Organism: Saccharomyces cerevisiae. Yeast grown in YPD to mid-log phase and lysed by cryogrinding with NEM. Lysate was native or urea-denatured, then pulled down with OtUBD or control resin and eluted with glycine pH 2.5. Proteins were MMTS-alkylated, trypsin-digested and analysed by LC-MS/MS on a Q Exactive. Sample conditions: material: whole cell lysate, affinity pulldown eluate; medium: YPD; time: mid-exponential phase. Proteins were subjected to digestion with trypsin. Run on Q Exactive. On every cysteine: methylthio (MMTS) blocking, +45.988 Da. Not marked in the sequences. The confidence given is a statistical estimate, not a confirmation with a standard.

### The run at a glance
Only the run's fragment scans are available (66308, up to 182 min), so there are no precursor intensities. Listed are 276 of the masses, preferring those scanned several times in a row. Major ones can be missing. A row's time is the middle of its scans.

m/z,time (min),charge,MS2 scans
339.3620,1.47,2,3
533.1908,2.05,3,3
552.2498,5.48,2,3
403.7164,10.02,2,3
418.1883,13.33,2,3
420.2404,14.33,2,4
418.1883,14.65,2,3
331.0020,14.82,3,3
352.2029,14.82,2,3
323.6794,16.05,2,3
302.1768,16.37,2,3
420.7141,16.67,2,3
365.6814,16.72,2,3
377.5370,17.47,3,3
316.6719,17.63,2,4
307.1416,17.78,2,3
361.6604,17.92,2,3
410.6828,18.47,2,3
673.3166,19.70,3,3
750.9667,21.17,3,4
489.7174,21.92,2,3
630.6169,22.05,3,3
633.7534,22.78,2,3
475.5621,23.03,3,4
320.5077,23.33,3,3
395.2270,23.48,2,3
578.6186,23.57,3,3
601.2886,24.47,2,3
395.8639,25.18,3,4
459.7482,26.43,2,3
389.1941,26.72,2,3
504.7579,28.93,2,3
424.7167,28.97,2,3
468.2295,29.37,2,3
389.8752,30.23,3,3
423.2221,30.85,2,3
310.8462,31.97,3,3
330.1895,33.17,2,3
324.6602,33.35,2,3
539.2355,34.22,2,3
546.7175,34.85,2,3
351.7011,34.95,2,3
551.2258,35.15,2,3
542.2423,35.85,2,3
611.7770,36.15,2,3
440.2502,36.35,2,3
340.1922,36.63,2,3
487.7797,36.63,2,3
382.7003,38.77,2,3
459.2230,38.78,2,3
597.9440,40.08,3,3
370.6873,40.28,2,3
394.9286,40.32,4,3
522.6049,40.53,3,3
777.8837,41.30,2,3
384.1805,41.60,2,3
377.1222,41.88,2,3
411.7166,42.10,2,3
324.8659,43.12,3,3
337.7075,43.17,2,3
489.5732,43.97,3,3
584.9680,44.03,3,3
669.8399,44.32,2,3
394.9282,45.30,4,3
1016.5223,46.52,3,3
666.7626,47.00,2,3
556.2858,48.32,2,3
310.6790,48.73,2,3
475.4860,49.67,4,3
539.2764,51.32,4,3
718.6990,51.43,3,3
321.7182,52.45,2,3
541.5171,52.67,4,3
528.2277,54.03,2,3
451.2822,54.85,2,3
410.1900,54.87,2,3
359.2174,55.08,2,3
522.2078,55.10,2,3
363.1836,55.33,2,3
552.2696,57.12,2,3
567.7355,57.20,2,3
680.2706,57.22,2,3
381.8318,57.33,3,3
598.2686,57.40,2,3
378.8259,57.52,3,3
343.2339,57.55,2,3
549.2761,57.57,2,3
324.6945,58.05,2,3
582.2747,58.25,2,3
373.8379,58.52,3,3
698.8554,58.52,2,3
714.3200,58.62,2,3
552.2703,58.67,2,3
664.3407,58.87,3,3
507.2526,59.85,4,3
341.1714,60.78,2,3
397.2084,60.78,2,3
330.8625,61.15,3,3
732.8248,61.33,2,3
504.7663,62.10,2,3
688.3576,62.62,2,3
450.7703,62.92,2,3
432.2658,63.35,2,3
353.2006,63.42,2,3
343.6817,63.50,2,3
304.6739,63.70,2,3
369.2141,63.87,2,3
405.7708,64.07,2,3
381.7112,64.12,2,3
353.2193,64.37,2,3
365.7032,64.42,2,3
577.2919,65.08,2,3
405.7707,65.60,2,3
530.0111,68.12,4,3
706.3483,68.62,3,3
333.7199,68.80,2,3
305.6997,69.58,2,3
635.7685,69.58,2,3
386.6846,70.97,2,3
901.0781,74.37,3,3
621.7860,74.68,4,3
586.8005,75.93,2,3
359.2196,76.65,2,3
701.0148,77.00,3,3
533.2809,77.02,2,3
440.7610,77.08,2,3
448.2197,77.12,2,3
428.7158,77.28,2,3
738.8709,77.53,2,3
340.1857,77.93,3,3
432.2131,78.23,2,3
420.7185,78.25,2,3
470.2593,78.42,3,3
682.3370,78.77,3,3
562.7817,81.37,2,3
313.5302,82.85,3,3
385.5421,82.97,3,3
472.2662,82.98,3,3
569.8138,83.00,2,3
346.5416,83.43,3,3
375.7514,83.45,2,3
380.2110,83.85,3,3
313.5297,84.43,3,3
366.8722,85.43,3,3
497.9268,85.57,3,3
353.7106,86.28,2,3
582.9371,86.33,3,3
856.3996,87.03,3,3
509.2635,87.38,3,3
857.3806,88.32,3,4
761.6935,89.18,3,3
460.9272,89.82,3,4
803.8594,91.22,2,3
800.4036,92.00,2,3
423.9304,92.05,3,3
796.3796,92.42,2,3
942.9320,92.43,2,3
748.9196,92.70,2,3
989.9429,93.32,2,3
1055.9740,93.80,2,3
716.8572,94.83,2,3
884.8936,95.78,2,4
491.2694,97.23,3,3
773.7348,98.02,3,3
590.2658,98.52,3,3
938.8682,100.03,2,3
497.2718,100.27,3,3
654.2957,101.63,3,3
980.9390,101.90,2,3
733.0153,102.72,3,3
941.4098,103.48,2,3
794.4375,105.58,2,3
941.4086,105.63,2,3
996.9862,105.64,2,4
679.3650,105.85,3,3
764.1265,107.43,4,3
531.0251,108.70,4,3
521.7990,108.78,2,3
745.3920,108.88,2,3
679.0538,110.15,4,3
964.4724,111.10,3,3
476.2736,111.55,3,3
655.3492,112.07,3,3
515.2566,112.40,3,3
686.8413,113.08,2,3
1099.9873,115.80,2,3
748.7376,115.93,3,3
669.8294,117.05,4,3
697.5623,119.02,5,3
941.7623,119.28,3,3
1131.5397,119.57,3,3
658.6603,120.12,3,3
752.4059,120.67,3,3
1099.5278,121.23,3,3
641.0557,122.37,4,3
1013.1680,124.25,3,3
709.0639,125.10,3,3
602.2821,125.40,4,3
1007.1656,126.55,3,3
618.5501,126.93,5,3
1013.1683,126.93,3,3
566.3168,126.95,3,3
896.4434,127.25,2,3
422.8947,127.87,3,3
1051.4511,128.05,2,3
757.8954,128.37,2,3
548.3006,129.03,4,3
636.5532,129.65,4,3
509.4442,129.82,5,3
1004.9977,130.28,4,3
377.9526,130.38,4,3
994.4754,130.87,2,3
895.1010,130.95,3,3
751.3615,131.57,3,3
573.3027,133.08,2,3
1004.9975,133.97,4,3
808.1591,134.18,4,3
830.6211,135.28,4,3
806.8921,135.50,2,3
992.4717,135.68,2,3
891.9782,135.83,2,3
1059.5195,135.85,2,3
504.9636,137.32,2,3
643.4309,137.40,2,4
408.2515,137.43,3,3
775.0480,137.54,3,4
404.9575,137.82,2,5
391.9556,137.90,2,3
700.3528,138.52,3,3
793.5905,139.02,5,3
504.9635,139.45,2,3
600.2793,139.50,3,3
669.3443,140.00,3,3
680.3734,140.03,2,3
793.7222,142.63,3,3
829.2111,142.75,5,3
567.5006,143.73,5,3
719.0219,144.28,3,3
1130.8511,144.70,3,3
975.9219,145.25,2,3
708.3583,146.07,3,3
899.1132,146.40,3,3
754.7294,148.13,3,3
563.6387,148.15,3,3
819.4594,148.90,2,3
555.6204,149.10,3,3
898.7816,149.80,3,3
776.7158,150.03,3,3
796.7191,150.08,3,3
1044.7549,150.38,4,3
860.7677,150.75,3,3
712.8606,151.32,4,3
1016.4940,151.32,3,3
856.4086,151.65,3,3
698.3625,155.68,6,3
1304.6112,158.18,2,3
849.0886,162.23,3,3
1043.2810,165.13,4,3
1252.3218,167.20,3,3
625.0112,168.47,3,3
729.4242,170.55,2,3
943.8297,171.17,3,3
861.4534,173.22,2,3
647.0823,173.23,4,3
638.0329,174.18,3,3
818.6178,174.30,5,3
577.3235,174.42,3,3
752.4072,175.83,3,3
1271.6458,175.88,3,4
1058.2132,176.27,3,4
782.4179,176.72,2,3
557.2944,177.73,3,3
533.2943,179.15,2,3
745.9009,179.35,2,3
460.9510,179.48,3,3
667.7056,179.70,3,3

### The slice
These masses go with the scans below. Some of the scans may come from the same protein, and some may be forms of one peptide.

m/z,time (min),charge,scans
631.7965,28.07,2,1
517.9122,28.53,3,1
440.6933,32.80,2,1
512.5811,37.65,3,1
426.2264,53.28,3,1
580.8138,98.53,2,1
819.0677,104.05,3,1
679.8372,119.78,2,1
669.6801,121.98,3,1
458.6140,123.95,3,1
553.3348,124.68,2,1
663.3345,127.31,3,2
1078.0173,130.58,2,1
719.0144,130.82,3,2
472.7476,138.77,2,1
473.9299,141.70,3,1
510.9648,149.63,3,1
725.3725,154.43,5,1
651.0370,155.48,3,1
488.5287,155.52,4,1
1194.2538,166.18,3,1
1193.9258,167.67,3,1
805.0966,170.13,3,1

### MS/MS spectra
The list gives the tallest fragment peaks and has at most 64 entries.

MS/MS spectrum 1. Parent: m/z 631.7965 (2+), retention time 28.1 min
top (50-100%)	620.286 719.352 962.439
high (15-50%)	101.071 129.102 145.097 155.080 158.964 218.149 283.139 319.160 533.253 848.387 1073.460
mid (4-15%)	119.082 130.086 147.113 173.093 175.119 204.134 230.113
Labelled peaks:
- y1, 147.113
- y2, 218.149
- y5, 533.253
- y6, 620.286
- y7, 719.352
- y8, 848.387
- y9, 962.439
- b2, 173.093
- y1-H2O, 129.102
- y1-NH3, 130.086
- y10-NH3, 1073.460
- b2-H2O, 155.080
- b3-H2O, 283.139
- a2, 145.097
- internal-TQ, 230.113
- Imm-Q, 101.071
Potential peptides:
* ATQNEVSGEEAK, confident

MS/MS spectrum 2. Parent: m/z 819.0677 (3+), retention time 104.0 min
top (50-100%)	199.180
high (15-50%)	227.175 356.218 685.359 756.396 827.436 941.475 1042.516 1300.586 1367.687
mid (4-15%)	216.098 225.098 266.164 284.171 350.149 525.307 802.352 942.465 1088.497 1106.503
Labelled peaks:
- y2, 284.171
- y6, 685.359
- y7, 756.396
- y8, 827.436
- y9, 941.475
- y10, 1042.516
- y13, 1367.687
- b2, 227.175
- b3, 356.218
- b9, 1088.497
- b11, 1300.586
- y20-NH3++, 1106.503
- a2, 199.180
- internal-TN, 216.098
- internal-HS, 225.098
Potential peptides:
* LIEMVYDHSPDITNAASSNLHK, fairly confident

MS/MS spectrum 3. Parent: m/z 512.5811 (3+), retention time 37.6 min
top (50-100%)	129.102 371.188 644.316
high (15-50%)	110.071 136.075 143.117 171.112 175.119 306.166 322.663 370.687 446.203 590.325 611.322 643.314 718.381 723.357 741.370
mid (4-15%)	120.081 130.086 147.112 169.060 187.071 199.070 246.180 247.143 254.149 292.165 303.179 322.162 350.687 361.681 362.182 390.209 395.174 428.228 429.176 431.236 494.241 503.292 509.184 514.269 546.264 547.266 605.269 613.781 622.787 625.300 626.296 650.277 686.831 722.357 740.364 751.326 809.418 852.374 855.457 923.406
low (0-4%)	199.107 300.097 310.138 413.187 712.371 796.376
Labelled peaks:
- y1, 175.119
- y2, 303.179
- y3, 390.209
- y4, 503.292
- y5, 590.325
- y6, 718.381
- y7++, 428.228
- y10++, 622.787
- y11++, 686.831
- b2, 292.165
- y6-H2O++, 350.687
- y10-H2O++, 613.781
- Imm-H, 110.071
- Imm-Y, 136.075
Potential peptides:
* YKEEMHQSLSQR, confident

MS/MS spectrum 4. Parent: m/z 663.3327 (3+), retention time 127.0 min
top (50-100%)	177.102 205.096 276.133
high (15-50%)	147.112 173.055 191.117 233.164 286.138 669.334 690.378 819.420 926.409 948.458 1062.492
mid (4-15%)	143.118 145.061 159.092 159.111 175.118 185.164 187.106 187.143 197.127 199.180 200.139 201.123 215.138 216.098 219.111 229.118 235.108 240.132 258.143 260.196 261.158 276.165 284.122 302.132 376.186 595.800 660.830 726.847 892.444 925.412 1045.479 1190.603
Labelled peaks:
- y1, 147.112
- y2, 260.196
- y7, 690.378
- y8, 819.420
- y9, 948.458
- y10, 1062.492
- y11, 1190.603
- y11++, 595.800
- y12++, 669.334
- y13++, 726.847
- y16++, 892.444
- b2, 205.096
- b3, 276.133
- y10-NH3, 1045.479
- y12-NH3++, 660.830
- a2, 177.102
- internal-GS, 145.061
- internal-FA-CO, 191.117
- internal-ID-CO, 201.123
- internal-TN, 216.098
- internal-FA, 219.111
- internal-ID, 229.118
- internal-FI-CO, 233.164
- internal-FI, 261.158
- internal-FID, 376.186
Potential peptides:
* GFAFIDFKNEEGSTNALK, confident

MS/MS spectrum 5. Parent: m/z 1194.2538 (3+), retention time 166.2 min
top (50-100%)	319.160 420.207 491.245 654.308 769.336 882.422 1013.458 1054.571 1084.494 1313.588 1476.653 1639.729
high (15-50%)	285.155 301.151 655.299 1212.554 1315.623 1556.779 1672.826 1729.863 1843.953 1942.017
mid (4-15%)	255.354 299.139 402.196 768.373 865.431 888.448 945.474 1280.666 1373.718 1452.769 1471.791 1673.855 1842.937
Labelled peaks:
- y3, 319.160
- y4, 420.207
- y5, 491.245
- y6, 654.308
- y7, 769.336
- y8, 882.422
- y9, 1013.458
- y10, 1084.494
- y11, 1212.554
- y12, 1313.588
- y13, 1476.653
- y14, 1639.729
- b3, 285.155
- b10, 1054.571
- b12, 1280.666
- b14, 1452.769
- b16, 1672.826
- b17, 1729.863
- b17++, 865.431
- b18, 1842.937
- b19, 1942.017
- y3-H2O, 301.151
- y4-H2O, 402.196
- b8-NH3, 768.373
Potential peptides:
* GLNWGGSLIRPEATGYGLVYYTQAMIDYATN(deam)GK, fairly confident

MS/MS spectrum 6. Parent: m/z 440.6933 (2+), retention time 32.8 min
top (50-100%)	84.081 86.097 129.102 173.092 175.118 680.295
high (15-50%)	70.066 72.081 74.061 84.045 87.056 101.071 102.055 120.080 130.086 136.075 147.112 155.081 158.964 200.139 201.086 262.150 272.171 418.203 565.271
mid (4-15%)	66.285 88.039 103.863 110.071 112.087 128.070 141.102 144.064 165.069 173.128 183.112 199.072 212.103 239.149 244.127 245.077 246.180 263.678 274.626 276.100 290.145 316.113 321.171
Labelled peaks:
- y1, 175.118
- y2, 290.145
- y3, 418.203
- y4, 565.271
- y5, 680.295
- b2, 201.086
- b3, 316.113
- y4-NH3++, 274.626
- a2, 173.092
- Imm-E-H2O, 84.045
- Imm-D, 88.039
- Imm-Q, 101.071
- Imm-E, 102.055
- Imm-R-NH3, 112.087
- Imm-F, 120.080
Potential peptides:
* AEDFQDR, confident

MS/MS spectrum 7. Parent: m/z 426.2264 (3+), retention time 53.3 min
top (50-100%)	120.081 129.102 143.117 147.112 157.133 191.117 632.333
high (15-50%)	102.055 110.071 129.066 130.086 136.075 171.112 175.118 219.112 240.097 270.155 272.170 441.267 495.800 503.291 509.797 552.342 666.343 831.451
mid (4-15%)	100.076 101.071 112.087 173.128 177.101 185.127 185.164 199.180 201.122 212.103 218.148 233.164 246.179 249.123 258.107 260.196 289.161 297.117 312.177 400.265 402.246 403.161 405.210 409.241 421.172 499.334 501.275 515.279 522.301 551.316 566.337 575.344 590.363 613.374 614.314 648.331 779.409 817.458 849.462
Labelled peaks: none
Potential peptides: no peptide assigned

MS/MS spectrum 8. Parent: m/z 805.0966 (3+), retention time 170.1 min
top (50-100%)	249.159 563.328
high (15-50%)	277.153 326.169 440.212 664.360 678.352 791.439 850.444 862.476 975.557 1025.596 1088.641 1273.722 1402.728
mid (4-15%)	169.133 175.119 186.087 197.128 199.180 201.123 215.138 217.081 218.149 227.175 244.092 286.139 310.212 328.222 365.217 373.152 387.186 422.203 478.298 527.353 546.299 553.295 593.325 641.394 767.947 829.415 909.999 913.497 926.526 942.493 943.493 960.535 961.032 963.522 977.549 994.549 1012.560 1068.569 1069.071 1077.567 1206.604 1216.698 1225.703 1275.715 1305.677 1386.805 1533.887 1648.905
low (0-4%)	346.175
Labelled peaks:
- y1, 175.119
- y4, 563.328
- y5, 678.352
- y6, 791.439
- y7, 862.476
- y8, 975.557
- y9, 1088.641
- y10, 1216.698
- y11, 1273.722
- y12, 1386.805
- y13, 1533.887
- y14, 1648.905
- y16++, 909.999
- y17++, 960.535
- y19++, 1068.569
- b2, 277.153
- y4-NH3, 546.299
- b3-H2O, 346.175
- a2, 249.159
- internal-GQ, 186.087
- internal-LL-CO, 199.180
- internal-LS, 201.123
- internal-SE, 217.081
- internal-LL, 227.175
- internal-GLD, 286.139
- internal-LDP, 326.169
- internal-TGLD, 387.186
- y17++ M+1, 961.032
- y19++ M+1, 1069.071
Potential peptides:
* YLSETGLDFLGQLLALDPYKR with an M+1 precursor, confident

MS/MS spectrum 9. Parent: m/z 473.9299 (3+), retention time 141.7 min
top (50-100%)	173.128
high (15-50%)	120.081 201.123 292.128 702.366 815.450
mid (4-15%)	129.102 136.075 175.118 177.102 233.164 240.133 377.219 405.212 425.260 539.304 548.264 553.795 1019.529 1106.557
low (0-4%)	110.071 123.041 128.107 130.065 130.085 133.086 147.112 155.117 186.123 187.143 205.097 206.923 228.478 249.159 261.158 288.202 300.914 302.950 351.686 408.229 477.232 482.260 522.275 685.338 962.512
Labelled peaks:
- y1, 175.118
- y2, 288.202
- y3, 425.260
- y4, 539.304
- y5, 702.366
- y5++, 351.686
- y6, 815.450
- y6++, 408.229
- y7, 962.512
- y8, 1019.529
- b2, 201.123
- y4-NH3, 522.275
- y5-NH3, 685.338
- a2, 173.128
- internal-GF-CO, 177.102
- internal-GF, 205.097
- internal-FI-CO, 233.164
- internal-FI, 261.158
- internal-SGF, 292.128
- internal-LSGF, 405.212
- Imm-H, 110.071
- Imm-F, 120.081
- Imm-Y, 136.075
Potential peptides:
* SLLSGFIYNHLR, confident

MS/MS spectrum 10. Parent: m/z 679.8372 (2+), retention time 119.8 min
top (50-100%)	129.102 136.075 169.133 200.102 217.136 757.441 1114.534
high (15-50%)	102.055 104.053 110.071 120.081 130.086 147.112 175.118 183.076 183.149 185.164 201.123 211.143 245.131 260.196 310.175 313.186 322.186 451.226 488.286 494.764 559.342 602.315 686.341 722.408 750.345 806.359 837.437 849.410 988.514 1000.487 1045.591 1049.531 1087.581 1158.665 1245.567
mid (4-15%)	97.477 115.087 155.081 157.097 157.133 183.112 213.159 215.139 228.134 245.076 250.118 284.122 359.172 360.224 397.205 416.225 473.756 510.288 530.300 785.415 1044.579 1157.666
Labelled peaks:
- y1, 147.112
- y2, 260.196
- y5, 559.342
- y6, 722.408
- y7, 837.437
- y8, 1000.487
- y9, 1114.534
- y10, 1245.567
- b2, 245.131
- b3, 359.172
- y1-H2O, 129.102
- y1-NH3, 130.086
- a2, 217.136
- Imm-E, 102.055
- Imm-M, 104.053
- Imm-Y, 136.075
Potential peptides:
* IMNYDYGELLK, confident

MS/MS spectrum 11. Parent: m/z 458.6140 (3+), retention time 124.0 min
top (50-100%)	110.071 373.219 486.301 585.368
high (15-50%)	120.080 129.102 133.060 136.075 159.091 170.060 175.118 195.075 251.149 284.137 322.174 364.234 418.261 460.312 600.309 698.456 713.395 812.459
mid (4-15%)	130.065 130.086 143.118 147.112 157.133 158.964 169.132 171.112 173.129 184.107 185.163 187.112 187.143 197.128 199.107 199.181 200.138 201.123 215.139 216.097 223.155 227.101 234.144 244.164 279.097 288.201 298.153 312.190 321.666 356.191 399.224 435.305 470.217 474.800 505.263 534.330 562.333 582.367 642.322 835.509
Labelled peaks:
- y1, 175.118
- y3, 373.219
- y3++, 187.112
- y4, 486.301
- y5, 585.368
- y6, 698.456
- y7, 835.509
- y7++, 418.261
- y8++, 474.800
- y3-NH3, 356.191
- b2-NH3, 195.075
- a2, 184.107
- internal-PT-CO, 171.112
- internal-TL-CO, 187.143
- internal-TL-H2O, 197.128
- internal-PT, 199.107
- internal-TL, 215.139
- internal-LH-CO, 223.155
- internal-LH, 251.149
- internal-PTL, 312.190
- internal-LLH, 364.234
- internal-PTLLH, 562.333
- Imm-H, 110.071
Potential peptides:
* NPTLLHIVLPTR, confident

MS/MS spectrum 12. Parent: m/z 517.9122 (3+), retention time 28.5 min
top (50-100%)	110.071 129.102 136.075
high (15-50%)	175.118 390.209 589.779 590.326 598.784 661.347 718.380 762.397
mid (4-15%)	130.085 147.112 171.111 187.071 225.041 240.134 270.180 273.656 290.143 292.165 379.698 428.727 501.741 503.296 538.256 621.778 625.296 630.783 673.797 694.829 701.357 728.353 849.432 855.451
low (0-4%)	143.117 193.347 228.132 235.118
Against scan 3, this peptide measures about 15.99 Da heavier. The peaks in common include scan 3's b2, y1, y3, y4, y5 and y6. Moved by the same mass, divided by the ion's charge: that scan's y10++ to 630.783, y11++ to 694.829.
Labelled peaks:
- y1, 175.118
- y3, 390.209
- y4, 503.296
- y5, 590.326
- y6, 718.380
- y7, 855.451
- y8++, 501.741
- y10++, 630.783
- y11++, 694.829
- b2, 292.165
- y6-NH3, 701.357
- y10-CH4SO++, 598.784
- y10-H2O++, 621.778
- Imm-H, 110.071
- Imm-Y, 136.075
Potential peptides:
* YKEEM(ox)HQSLSQR, confident

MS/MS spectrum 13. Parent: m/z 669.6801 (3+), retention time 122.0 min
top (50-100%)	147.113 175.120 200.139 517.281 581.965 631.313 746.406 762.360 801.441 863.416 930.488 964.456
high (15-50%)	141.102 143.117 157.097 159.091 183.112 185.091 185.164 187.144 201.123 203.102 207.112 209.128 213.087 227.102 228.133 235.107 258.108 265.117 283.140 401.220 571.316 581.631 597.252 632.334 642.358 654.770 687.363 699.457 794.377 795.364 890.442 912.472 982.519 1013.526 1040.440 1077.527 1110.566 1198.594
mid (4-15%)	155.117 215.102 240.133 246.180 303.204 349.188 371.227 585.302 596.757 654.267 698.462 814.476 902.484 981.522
Labelled peaks:
- y1, 147.113
- y3, 349.188
- y5, 517.281
- y7, 762.360
- y8, 863.416
- y9, 964.456
- b3, 371.227
- b6, 746.406
- b8, 930.488
- y2-H2O, 200.139
- y2-NH3, 201.123
- b8-H2O, 912.472
- internal-NPA, 283.140
- internal-PSITTM, 631.313
Potential peptides:
* LKEFIDPSITTMNPAMAK, confident

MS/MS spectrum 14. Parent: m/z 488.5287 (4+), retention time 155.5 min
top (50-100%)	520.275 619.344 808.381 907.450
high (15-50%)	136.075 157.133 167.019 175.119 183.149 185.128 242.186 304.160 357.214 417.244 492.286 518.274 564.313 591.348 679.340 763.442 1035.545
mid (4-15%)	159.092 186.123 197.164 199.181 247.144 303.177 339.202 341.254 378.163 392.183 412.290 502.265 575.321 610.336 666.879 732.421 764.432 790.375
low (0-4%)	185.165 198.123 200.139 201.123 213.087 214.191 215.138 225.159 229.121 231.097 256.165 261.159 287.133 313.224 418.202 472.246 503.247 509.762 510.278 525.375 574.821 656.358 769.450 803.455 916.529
Labelled peaks:
- y1, 175.119
- y2, 304.160
- y3, 417.244
- y4, 564.313
- y5, 679.340
- y6, 808.381
- y7, 907.450
- y8, 1035.545
- y8++, 518.274
- y9++, 574.821
- y10++, 610.336
- y11++, 666.879
- b2, 242.186
- b3, 357.214
- b4, 520.275
- b5, 619.344
- b6, 732.421
- y2-NH3, 287.133
- y6-H2O, 790.375
- y8-NH3++, 509.762
- b2-NH3, 225.159
- b3-H2O, 339.202
- b4-H2O, 502.265
- b4-NH3, 503.247
- a2, 214.191
- a5, 591.348
- internal-LA-CO, 157.133
- internal-LA, 185.128
- internal-FL, 261.159
- internal-ALK, 313.224
- internal-LKV, 341.254
- internal-DYV, 378.163
- internal-LDY, 392.183
- internal-ALKV, 412.290
- Imm-Y, 136.075
- y9++ M+1, 575.321
Potential peptides:
* KLDYVLALKVEDFLER, confident

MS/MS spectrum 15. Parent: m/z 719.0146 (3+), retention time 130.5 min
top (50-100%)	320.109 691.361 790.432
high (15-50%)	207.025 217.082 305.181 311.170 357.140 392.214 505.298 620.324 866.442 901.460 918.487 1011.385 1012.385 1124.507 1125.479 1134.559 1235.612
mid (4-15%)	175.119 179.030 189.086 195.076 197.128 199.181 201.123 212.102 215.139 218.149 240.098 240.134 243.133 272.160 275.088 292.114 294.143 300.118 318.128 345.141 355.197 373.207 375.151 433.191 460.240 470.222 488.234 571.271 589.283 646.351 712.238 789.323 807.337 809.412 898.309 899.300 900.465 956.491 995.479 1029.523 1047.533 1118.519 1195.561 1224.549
Labelled peaks:
- y2, 218.149
- y3, 305.181
- y4, 392.214
- y5, 505.298
- y6, 620.324
- y7, 691.361
- y8, 790.432
- y9, 918.487
- y10, 1047.533
- y11, 1134.559
- y12, 1235.612
- b2, 207.025
- b3, 320.109
- b4, 433.191
- b8, 807.337
- y2-NH3, 201.123
- y9-NH3, 901.460
- y10-H2O, 1029.523
- b8-H2O, 789.323
- a2, 179.030
- a3, 292.114
- internal-TS, 189.086
- internal-IT-H2O, 197.128
- internal-IT, 215.139
- internal-SE, 217.082
- internal-TGI, 272.160
- internal-SET-H2O, 300.118
- internal-SET, 318.128
- internal-SEQ, 345.141
- internal-TGIT, 373.207
- internal-SETG, 375.151
Potential peptides:
* GCIISETGITSEQVADISSAK, confident

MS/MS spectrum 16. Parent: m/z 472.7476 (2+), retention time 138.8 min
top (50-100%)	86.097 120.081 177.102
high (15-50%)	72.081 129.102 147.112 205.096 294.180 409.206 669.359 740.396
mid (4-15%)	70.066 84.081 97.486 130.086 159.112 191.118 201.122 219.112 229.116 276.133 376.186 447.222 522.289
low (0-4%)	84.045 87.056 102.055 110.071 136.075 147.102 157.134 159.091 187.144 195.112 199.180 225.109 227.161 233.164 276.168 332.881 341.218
Relative to scan 4, the neutral mass is about 1043.50 Da lighter. Shared peaks include that scan's b2, b3 and y1.
Labelled peaks:
- y1, 147.112
- y2, 294.180
- y3, 409.206
- y4, 522.289
- y5, 669.359
- y6, 740.396
- b2, 205.096
- b3, 276.133
- y1-H2O, 129.102
- y1-NH3, 130.086
- y2-H2O, 276.168
- a2, 177.102
- internal-FA-CO, 191.118
- internal-ID-CO, 201.122
- internal-FA, 219.112
- internal-ID, 229.116
- internal-FID, 376.186
- internal-AFID, 447.222
- Imm-K-NH3, 84.081
- Imm-L/I, 86.097
- Imm-F, 120.081
Potential peptides:
* GFAFIDFK, confident

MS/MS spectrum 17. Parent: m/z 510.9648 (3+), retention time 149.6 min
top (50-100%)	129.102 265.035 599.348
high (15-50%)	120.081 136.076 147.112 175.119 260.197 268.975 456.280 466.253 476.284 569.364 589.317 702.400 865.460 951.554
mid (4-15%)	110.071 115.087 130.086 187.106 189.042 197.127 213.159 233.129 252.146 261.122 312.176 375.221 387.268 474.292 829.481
Labelled peaks:
- y1, 147.112
- y2, 260.197
- y3, 375.221
- y4, 474.292
- y5, 589.317
- y6, 702.400
- y7, 865.460
- b4, 456.280
- b5, 569.364
- b7, 829.481
- y1-H2O, 129.102
- y1-NH3, 130.086
- Imm-Y, 136.076
Potential peptides:
* DKLVLPYLDVDLK, confident

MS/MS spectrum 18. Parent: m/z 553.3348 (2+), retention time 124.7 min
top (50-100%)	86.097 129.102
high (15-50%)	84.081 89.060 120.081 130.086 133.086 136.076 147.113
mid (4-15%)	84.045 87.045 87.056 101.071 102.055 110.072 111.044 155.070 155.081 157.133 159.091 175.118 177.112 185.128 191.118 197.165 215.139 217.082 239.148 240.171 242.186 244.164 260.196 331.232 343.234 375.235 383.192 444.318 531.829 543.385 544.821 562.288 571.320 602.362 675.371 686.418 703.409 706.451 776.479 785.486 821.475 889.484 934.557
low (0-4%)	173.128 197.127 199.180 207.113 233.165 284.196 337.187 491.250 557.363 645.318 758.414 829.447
Labelled peaks:
- y1, 147.113
- y2, 260.196
- y3, 331.232
- y4, 444.318
- y5, 543.385
- y6, 706.451
- y7, 821.475
- y8, 934.557
- y1-H2O, 129.102
- y1-NH3, 130.086
- y2-H2O, 242.186
- b3-NH3, 383.192
- b5-NH3, 645.318
- b6-NH3, 758.414
- b7-NH3, 829.447
- p-NH3++, 544.821
- internal-VLA, 284.196
- internal-LDYV, 491.250
- Imm-K-NH3, 84.081
- Imm-L/I, 86.097
- Imm-Y, 136.076
Potential peptides:
* (carb)-KLDYVLALK, leaning
* K(carb)LDYVLALK, doubtful
The site of the modification is ambiguous.

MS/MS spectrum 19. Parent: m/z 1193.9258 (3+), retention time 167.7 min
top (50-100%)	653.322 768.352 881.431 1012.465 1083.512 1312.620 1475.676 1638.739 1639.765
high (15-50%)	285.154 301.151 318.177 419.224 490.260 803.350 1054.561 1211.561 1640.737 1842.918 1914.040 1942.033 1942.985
Relative to scan 5, this peptide measures about 0.98 Da lighter. The peaks in common include that scan's b3, b10, b18 and b19. Moved by the same mass: that scan's y3 to 318.177, y4 to 419.224, y5 to 490.260, y6 to 653.322, y7 to 768.352.
Labelled peaks:
- y3, 318.177
- y4, 419.224
- y5, 490.260
- y6, 653.322
- y7, 768.352
- y8, 881.431
- y9, 1012.465
- y10, 1083.512
- y11, 1211.561
- y12, 1312.620
- y13, 1475.676
- y14, 1638.739
- b3, 285.154
- b10, 1054.561
- b18, 1842.918
- b19, 1942.033
- y3-NH3, 301.151
- y30-NH3++, 1639.765
Potential peptides:
* GLNWGGSLIRPEATGYGLVYYTQAMIDYATNGK, fairly confident

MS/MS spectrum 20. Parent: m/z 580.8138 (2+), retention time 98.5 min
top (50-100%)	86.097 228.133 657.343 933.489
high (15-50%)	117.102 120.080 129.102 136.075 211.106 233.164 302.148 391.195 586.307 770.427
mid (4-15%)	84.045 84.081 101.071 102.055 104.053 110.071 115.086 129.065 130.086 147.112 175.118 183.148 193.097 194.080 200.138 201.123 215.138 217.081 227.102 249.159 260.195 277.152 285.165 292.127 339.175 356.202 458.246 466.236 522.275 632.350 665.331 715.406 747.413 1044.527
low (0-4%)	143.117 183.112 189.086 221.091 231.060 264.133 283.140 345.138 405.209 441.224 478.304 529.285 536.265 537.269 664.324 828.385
Labelled peaks:
- y2, 302.148
- y3, 458.246
- y4, 529.285
- y5, 586.307
- y6, 657.343
- y7, 770.427
- y8, 933.489
- b2, 228.133
- b3, 391.195
- y3-NH3, 441.224
- y9-NH3, 1044.527
- b2-NH3, 211.106
- a2, 200.138
- internal-AG, 129.065
- internal-YI-CO, 249.159
- internal-QY-CO, 264.133
- internal-YI, 277.152
- internal-GAR, 285.165
- internal-QY, 292.127
- internal-AGAR, 356.202
- internal-QYI, 405.209
- Imm-Q-NH3, 84.045
- Imm-L/I, 86.097
- Imm-Q, 101.071
- Imm-Y, 136.075
Potential peptides:
* VQYIAGARPW, confident

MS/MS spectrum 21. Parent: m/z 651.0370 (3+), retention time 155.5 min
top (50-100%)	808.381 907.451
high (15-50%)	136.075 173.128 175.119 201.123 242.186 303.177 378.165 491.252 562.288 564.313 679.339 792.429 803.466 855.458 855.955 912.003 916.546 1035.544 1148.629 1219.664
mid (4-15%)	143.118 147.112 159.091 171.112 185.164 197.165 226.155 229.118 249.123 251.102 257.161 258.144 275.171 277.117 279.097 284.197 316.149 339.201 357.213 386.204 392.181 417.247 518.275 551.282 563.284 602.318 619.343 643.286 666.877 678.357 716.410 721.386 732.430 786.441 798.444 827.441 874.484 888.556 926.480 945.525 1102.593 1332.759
Same neutral mass as scan 14, at another charge and at about the same time. The peaks in common include that scan's y3, y4, y5, y6, y7, y8, y8++ and y11++.
Labelled peaks:
- y1, 175.119
- y3, 417.247
- y4, 564.313
- y5, 679.339
- y6, 808.381
- y7, 907.451
- y8, 1035.544
- y8++, 518.275
- y9, 1148.629
- y10, 1219.664
- y11, 1332.759
- y11++, 666.877
- y12++, 716.410
- y14++, 855.458
- y15++, 912.003
- b2, 242.186
- b3, 357.213
- b5, 619.343
- b6, 732.430
- b7, 803.466
- b8, 916.546
- b3-H2O, 339.201
- b5-NH3, 602.318
- b7-NH3, 786.441
- a8, 888.556
- internal-LD-CO, 201.123
- internal-LD, 229.118
- internal-DY-CO, 251.102
- internal-DY, 279.097
- internal-VLA, 284.197
- internal-DYV, 378.165
- internal-LDY, 392.181
- internal-LDYV, 491.252
- Imm-Y, 136.075
- y14++ M+1, 855.955
Potential peptides:
* KLDYVLALKVEDFLER, confident

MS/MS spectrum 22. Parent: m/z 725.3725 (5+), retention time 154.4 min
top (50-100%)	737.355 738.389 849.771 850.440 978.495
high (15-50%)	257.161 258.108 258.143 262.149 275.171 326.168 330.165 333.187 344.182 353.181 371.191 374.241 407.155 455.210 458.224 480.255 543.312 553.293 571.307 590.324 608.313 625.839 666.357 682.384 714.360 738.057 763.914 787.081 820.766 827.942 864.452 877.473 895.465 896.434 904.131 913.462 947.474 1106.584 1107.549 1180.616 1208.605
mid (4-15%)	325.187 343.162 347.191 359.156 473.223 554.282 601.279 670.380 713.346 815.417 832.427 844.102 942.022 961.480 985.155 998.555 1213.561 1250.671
Labelled peaks:
- y2, 275.171
- y3, 374.241
- y7, 895.465
- y10++, 590.324
- y11, 1250.671
- y11++, 625.839
- y12++, 682.384
- y13++, 763.914
- y14++, 827.942
- y15++, 877.473
- y17++, 998.555
- y19++, 1106.584
- y19+++, 738.057
- y20+++, 787.081
- y21+++, 820.766
- y22+++, 849.771
- y23+++, 904.131
- y25+++, 985.155
- b3, 330.165
- b4, 458.224
- b5, 571.307
- b6, 670.380
- b8, 913.462
- y2-H2O, 257.161
- y2-NH3, 258.143
- b5-H2O, 553.293
- b5-NH3, 554.282
- b8-NH3, 896.434
- a5, 543.312
- internal-EQ, 258.108
- internal-VNE, 343.162
- internal-LEQ-H2O, 353.181
- internal-LEQ, 371.191
- internal-NEY, 407.155
- y19+++ M+1, 738.389
Potential peptides:
* SLEQIVNEYSTFSENKVQYIAGARPWTHVQK, confident

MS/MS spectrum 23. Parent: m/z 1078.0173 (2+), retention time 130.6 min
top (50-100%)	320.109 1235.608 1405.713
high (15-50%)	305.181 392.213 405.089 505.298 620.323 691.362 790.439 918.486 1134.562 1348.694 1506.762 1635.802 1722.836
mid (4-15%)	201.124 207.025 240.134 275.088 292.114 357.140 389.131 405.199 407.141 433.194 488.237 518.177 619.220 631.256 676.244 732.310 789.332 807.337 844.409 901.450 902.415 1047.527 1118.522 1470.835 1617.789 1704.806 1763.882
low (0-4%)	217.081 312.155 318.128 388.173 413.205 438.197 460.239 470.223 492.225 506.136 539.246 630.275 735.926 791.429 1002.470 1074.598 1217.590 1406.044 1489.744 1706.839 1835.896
Same neutral mass as scan 15, at another charge and at about the same time. The peaks in common include scan 15's y4, y5, y6, y7, y9, y10, y11 and y12.
Labelled peaks:
- y3, 305.181
- y4, 392.213
- y5, 505.298
- y6, 620.323
- y7, 691.362
- y9, 918.486
- y10, 1047.527
- y11, 1134.562
- y12, 1235.608
- y13, 1348.694
- y14, 1405.713
- y15, 1506.762
- y16, 1635.802
- y17, 1722.836
- b2, 207.025
- b3, 320.109
- b4, 433.194
- b8, 807.337
- y2-NH3, 201.124
- y12-H2O, 1217.590
- y15-NH3, 1489.744
- y16-H2O, 1617.789
- b6-H2O, 631.256
- b7-H2O, 732.310
- b8-H2O, 789.332
- b9-H2O, 902.415
- a3, 292.114
- a4, 405.199
- internal-SE, 217.081
- internal-SET, 318.128
Potential peptides:
* GCIISETGITSEQVADISSAK, confident

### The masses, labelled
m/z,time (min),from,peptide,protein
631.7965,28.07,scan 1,ATQNEVSGEEAK,GDH1
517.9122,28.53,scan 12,YKEEM(ox)HQSLSQR,SGV1
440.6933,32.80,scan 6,AEDFQDR,GPH1
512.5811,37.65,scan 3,YKEEMHQSLSQR,SGV1
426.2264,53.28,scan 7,unlabelled,-
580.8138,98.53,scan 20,VQYIAGARPW,GDH1
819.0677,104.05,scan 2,LIEMVYDHSPDITNAASSNLHK,SGV1
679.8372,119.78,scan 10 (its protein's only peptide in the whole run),IMNYDYGELLK,SGE1 (rests on one peptide)
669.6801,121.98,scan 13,LKEFIDPSITTMNPAMAK,LOA1
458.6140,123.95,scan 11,NPTLLHIVLPTR,ATF1
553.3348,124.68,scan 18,(carb)-KLDYVLALK (site uncertain),RPS9A (or a close relative)
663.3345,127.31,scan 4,GFAFIDFKNEEGSTNALK,NOP13
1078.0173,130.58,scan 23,GCIISETGITSEQVADISSAK,GDH1
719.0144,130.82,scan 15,GCIISETGITSEQVADISSAK,GDH1
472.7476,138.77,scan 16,GFAFIDFK,NOP13
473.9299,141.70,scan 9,SLLSGFIYNHLR,ATF1
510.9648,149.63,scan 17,DKLVLPYLDVDLK,IDP2
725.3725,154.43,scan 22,SLEQIVNEYSTFSENKVQYIAGARPWTHVQK,GDH1
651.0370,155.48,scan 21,KLDYVLALKVEDFLER,RPS9A (or a close relative)
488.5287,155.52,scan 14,KLDYVLALKVEDFLER,RPS9A (or a close relative)
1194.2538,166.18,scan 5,GLNWGGSLIRPEATGYGLVYYTQAMIDYATN(deam)GK,GDH1
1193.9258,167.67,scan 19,GLNWGGSLIRPEATGYGLVYYTQAMIDYATNGK,GDH1
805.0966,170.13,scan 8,YLSETGLDFLGQLLALDPYKR with an M+1 precursor,SGV1

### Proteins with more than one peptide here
- Scans 1, 5, 15, 19, 20, 22 and 23: 5 peptides of NADP-specific glutamate dehydrogenase 1 (GDH1, P07262). These scans cover residues 180-212, 251-271, 276-306 and 314-325 of its 454 residues.
- Scans 2, 3, 8 and 12: 3 peptides of Serine/threonine-protein kinase BUR1 (SGV1, P23293). These scans cover residues 122-143, 334-354 and 391-402 of its 657 residues.
- Scans 4 and 16: 2 peptides of Nucleolar protein 13 (NOP13, P53883). These scans cover residues 281-298 of its 403 residues.
- Scans 9 and 11: 2 peptides of Alcohol O-acetyltransferase 1 (ATF1, P40353). These scans cover residues 74-85 and 256-267 of its 525 residues.
- Scans 14, 18 and 21: 2 peptides of Small ribosomal subunit protein uS4A (RPS9A, O13516). These scans cover residues 92-107 of its 197 residues. Each could also come from a close relative.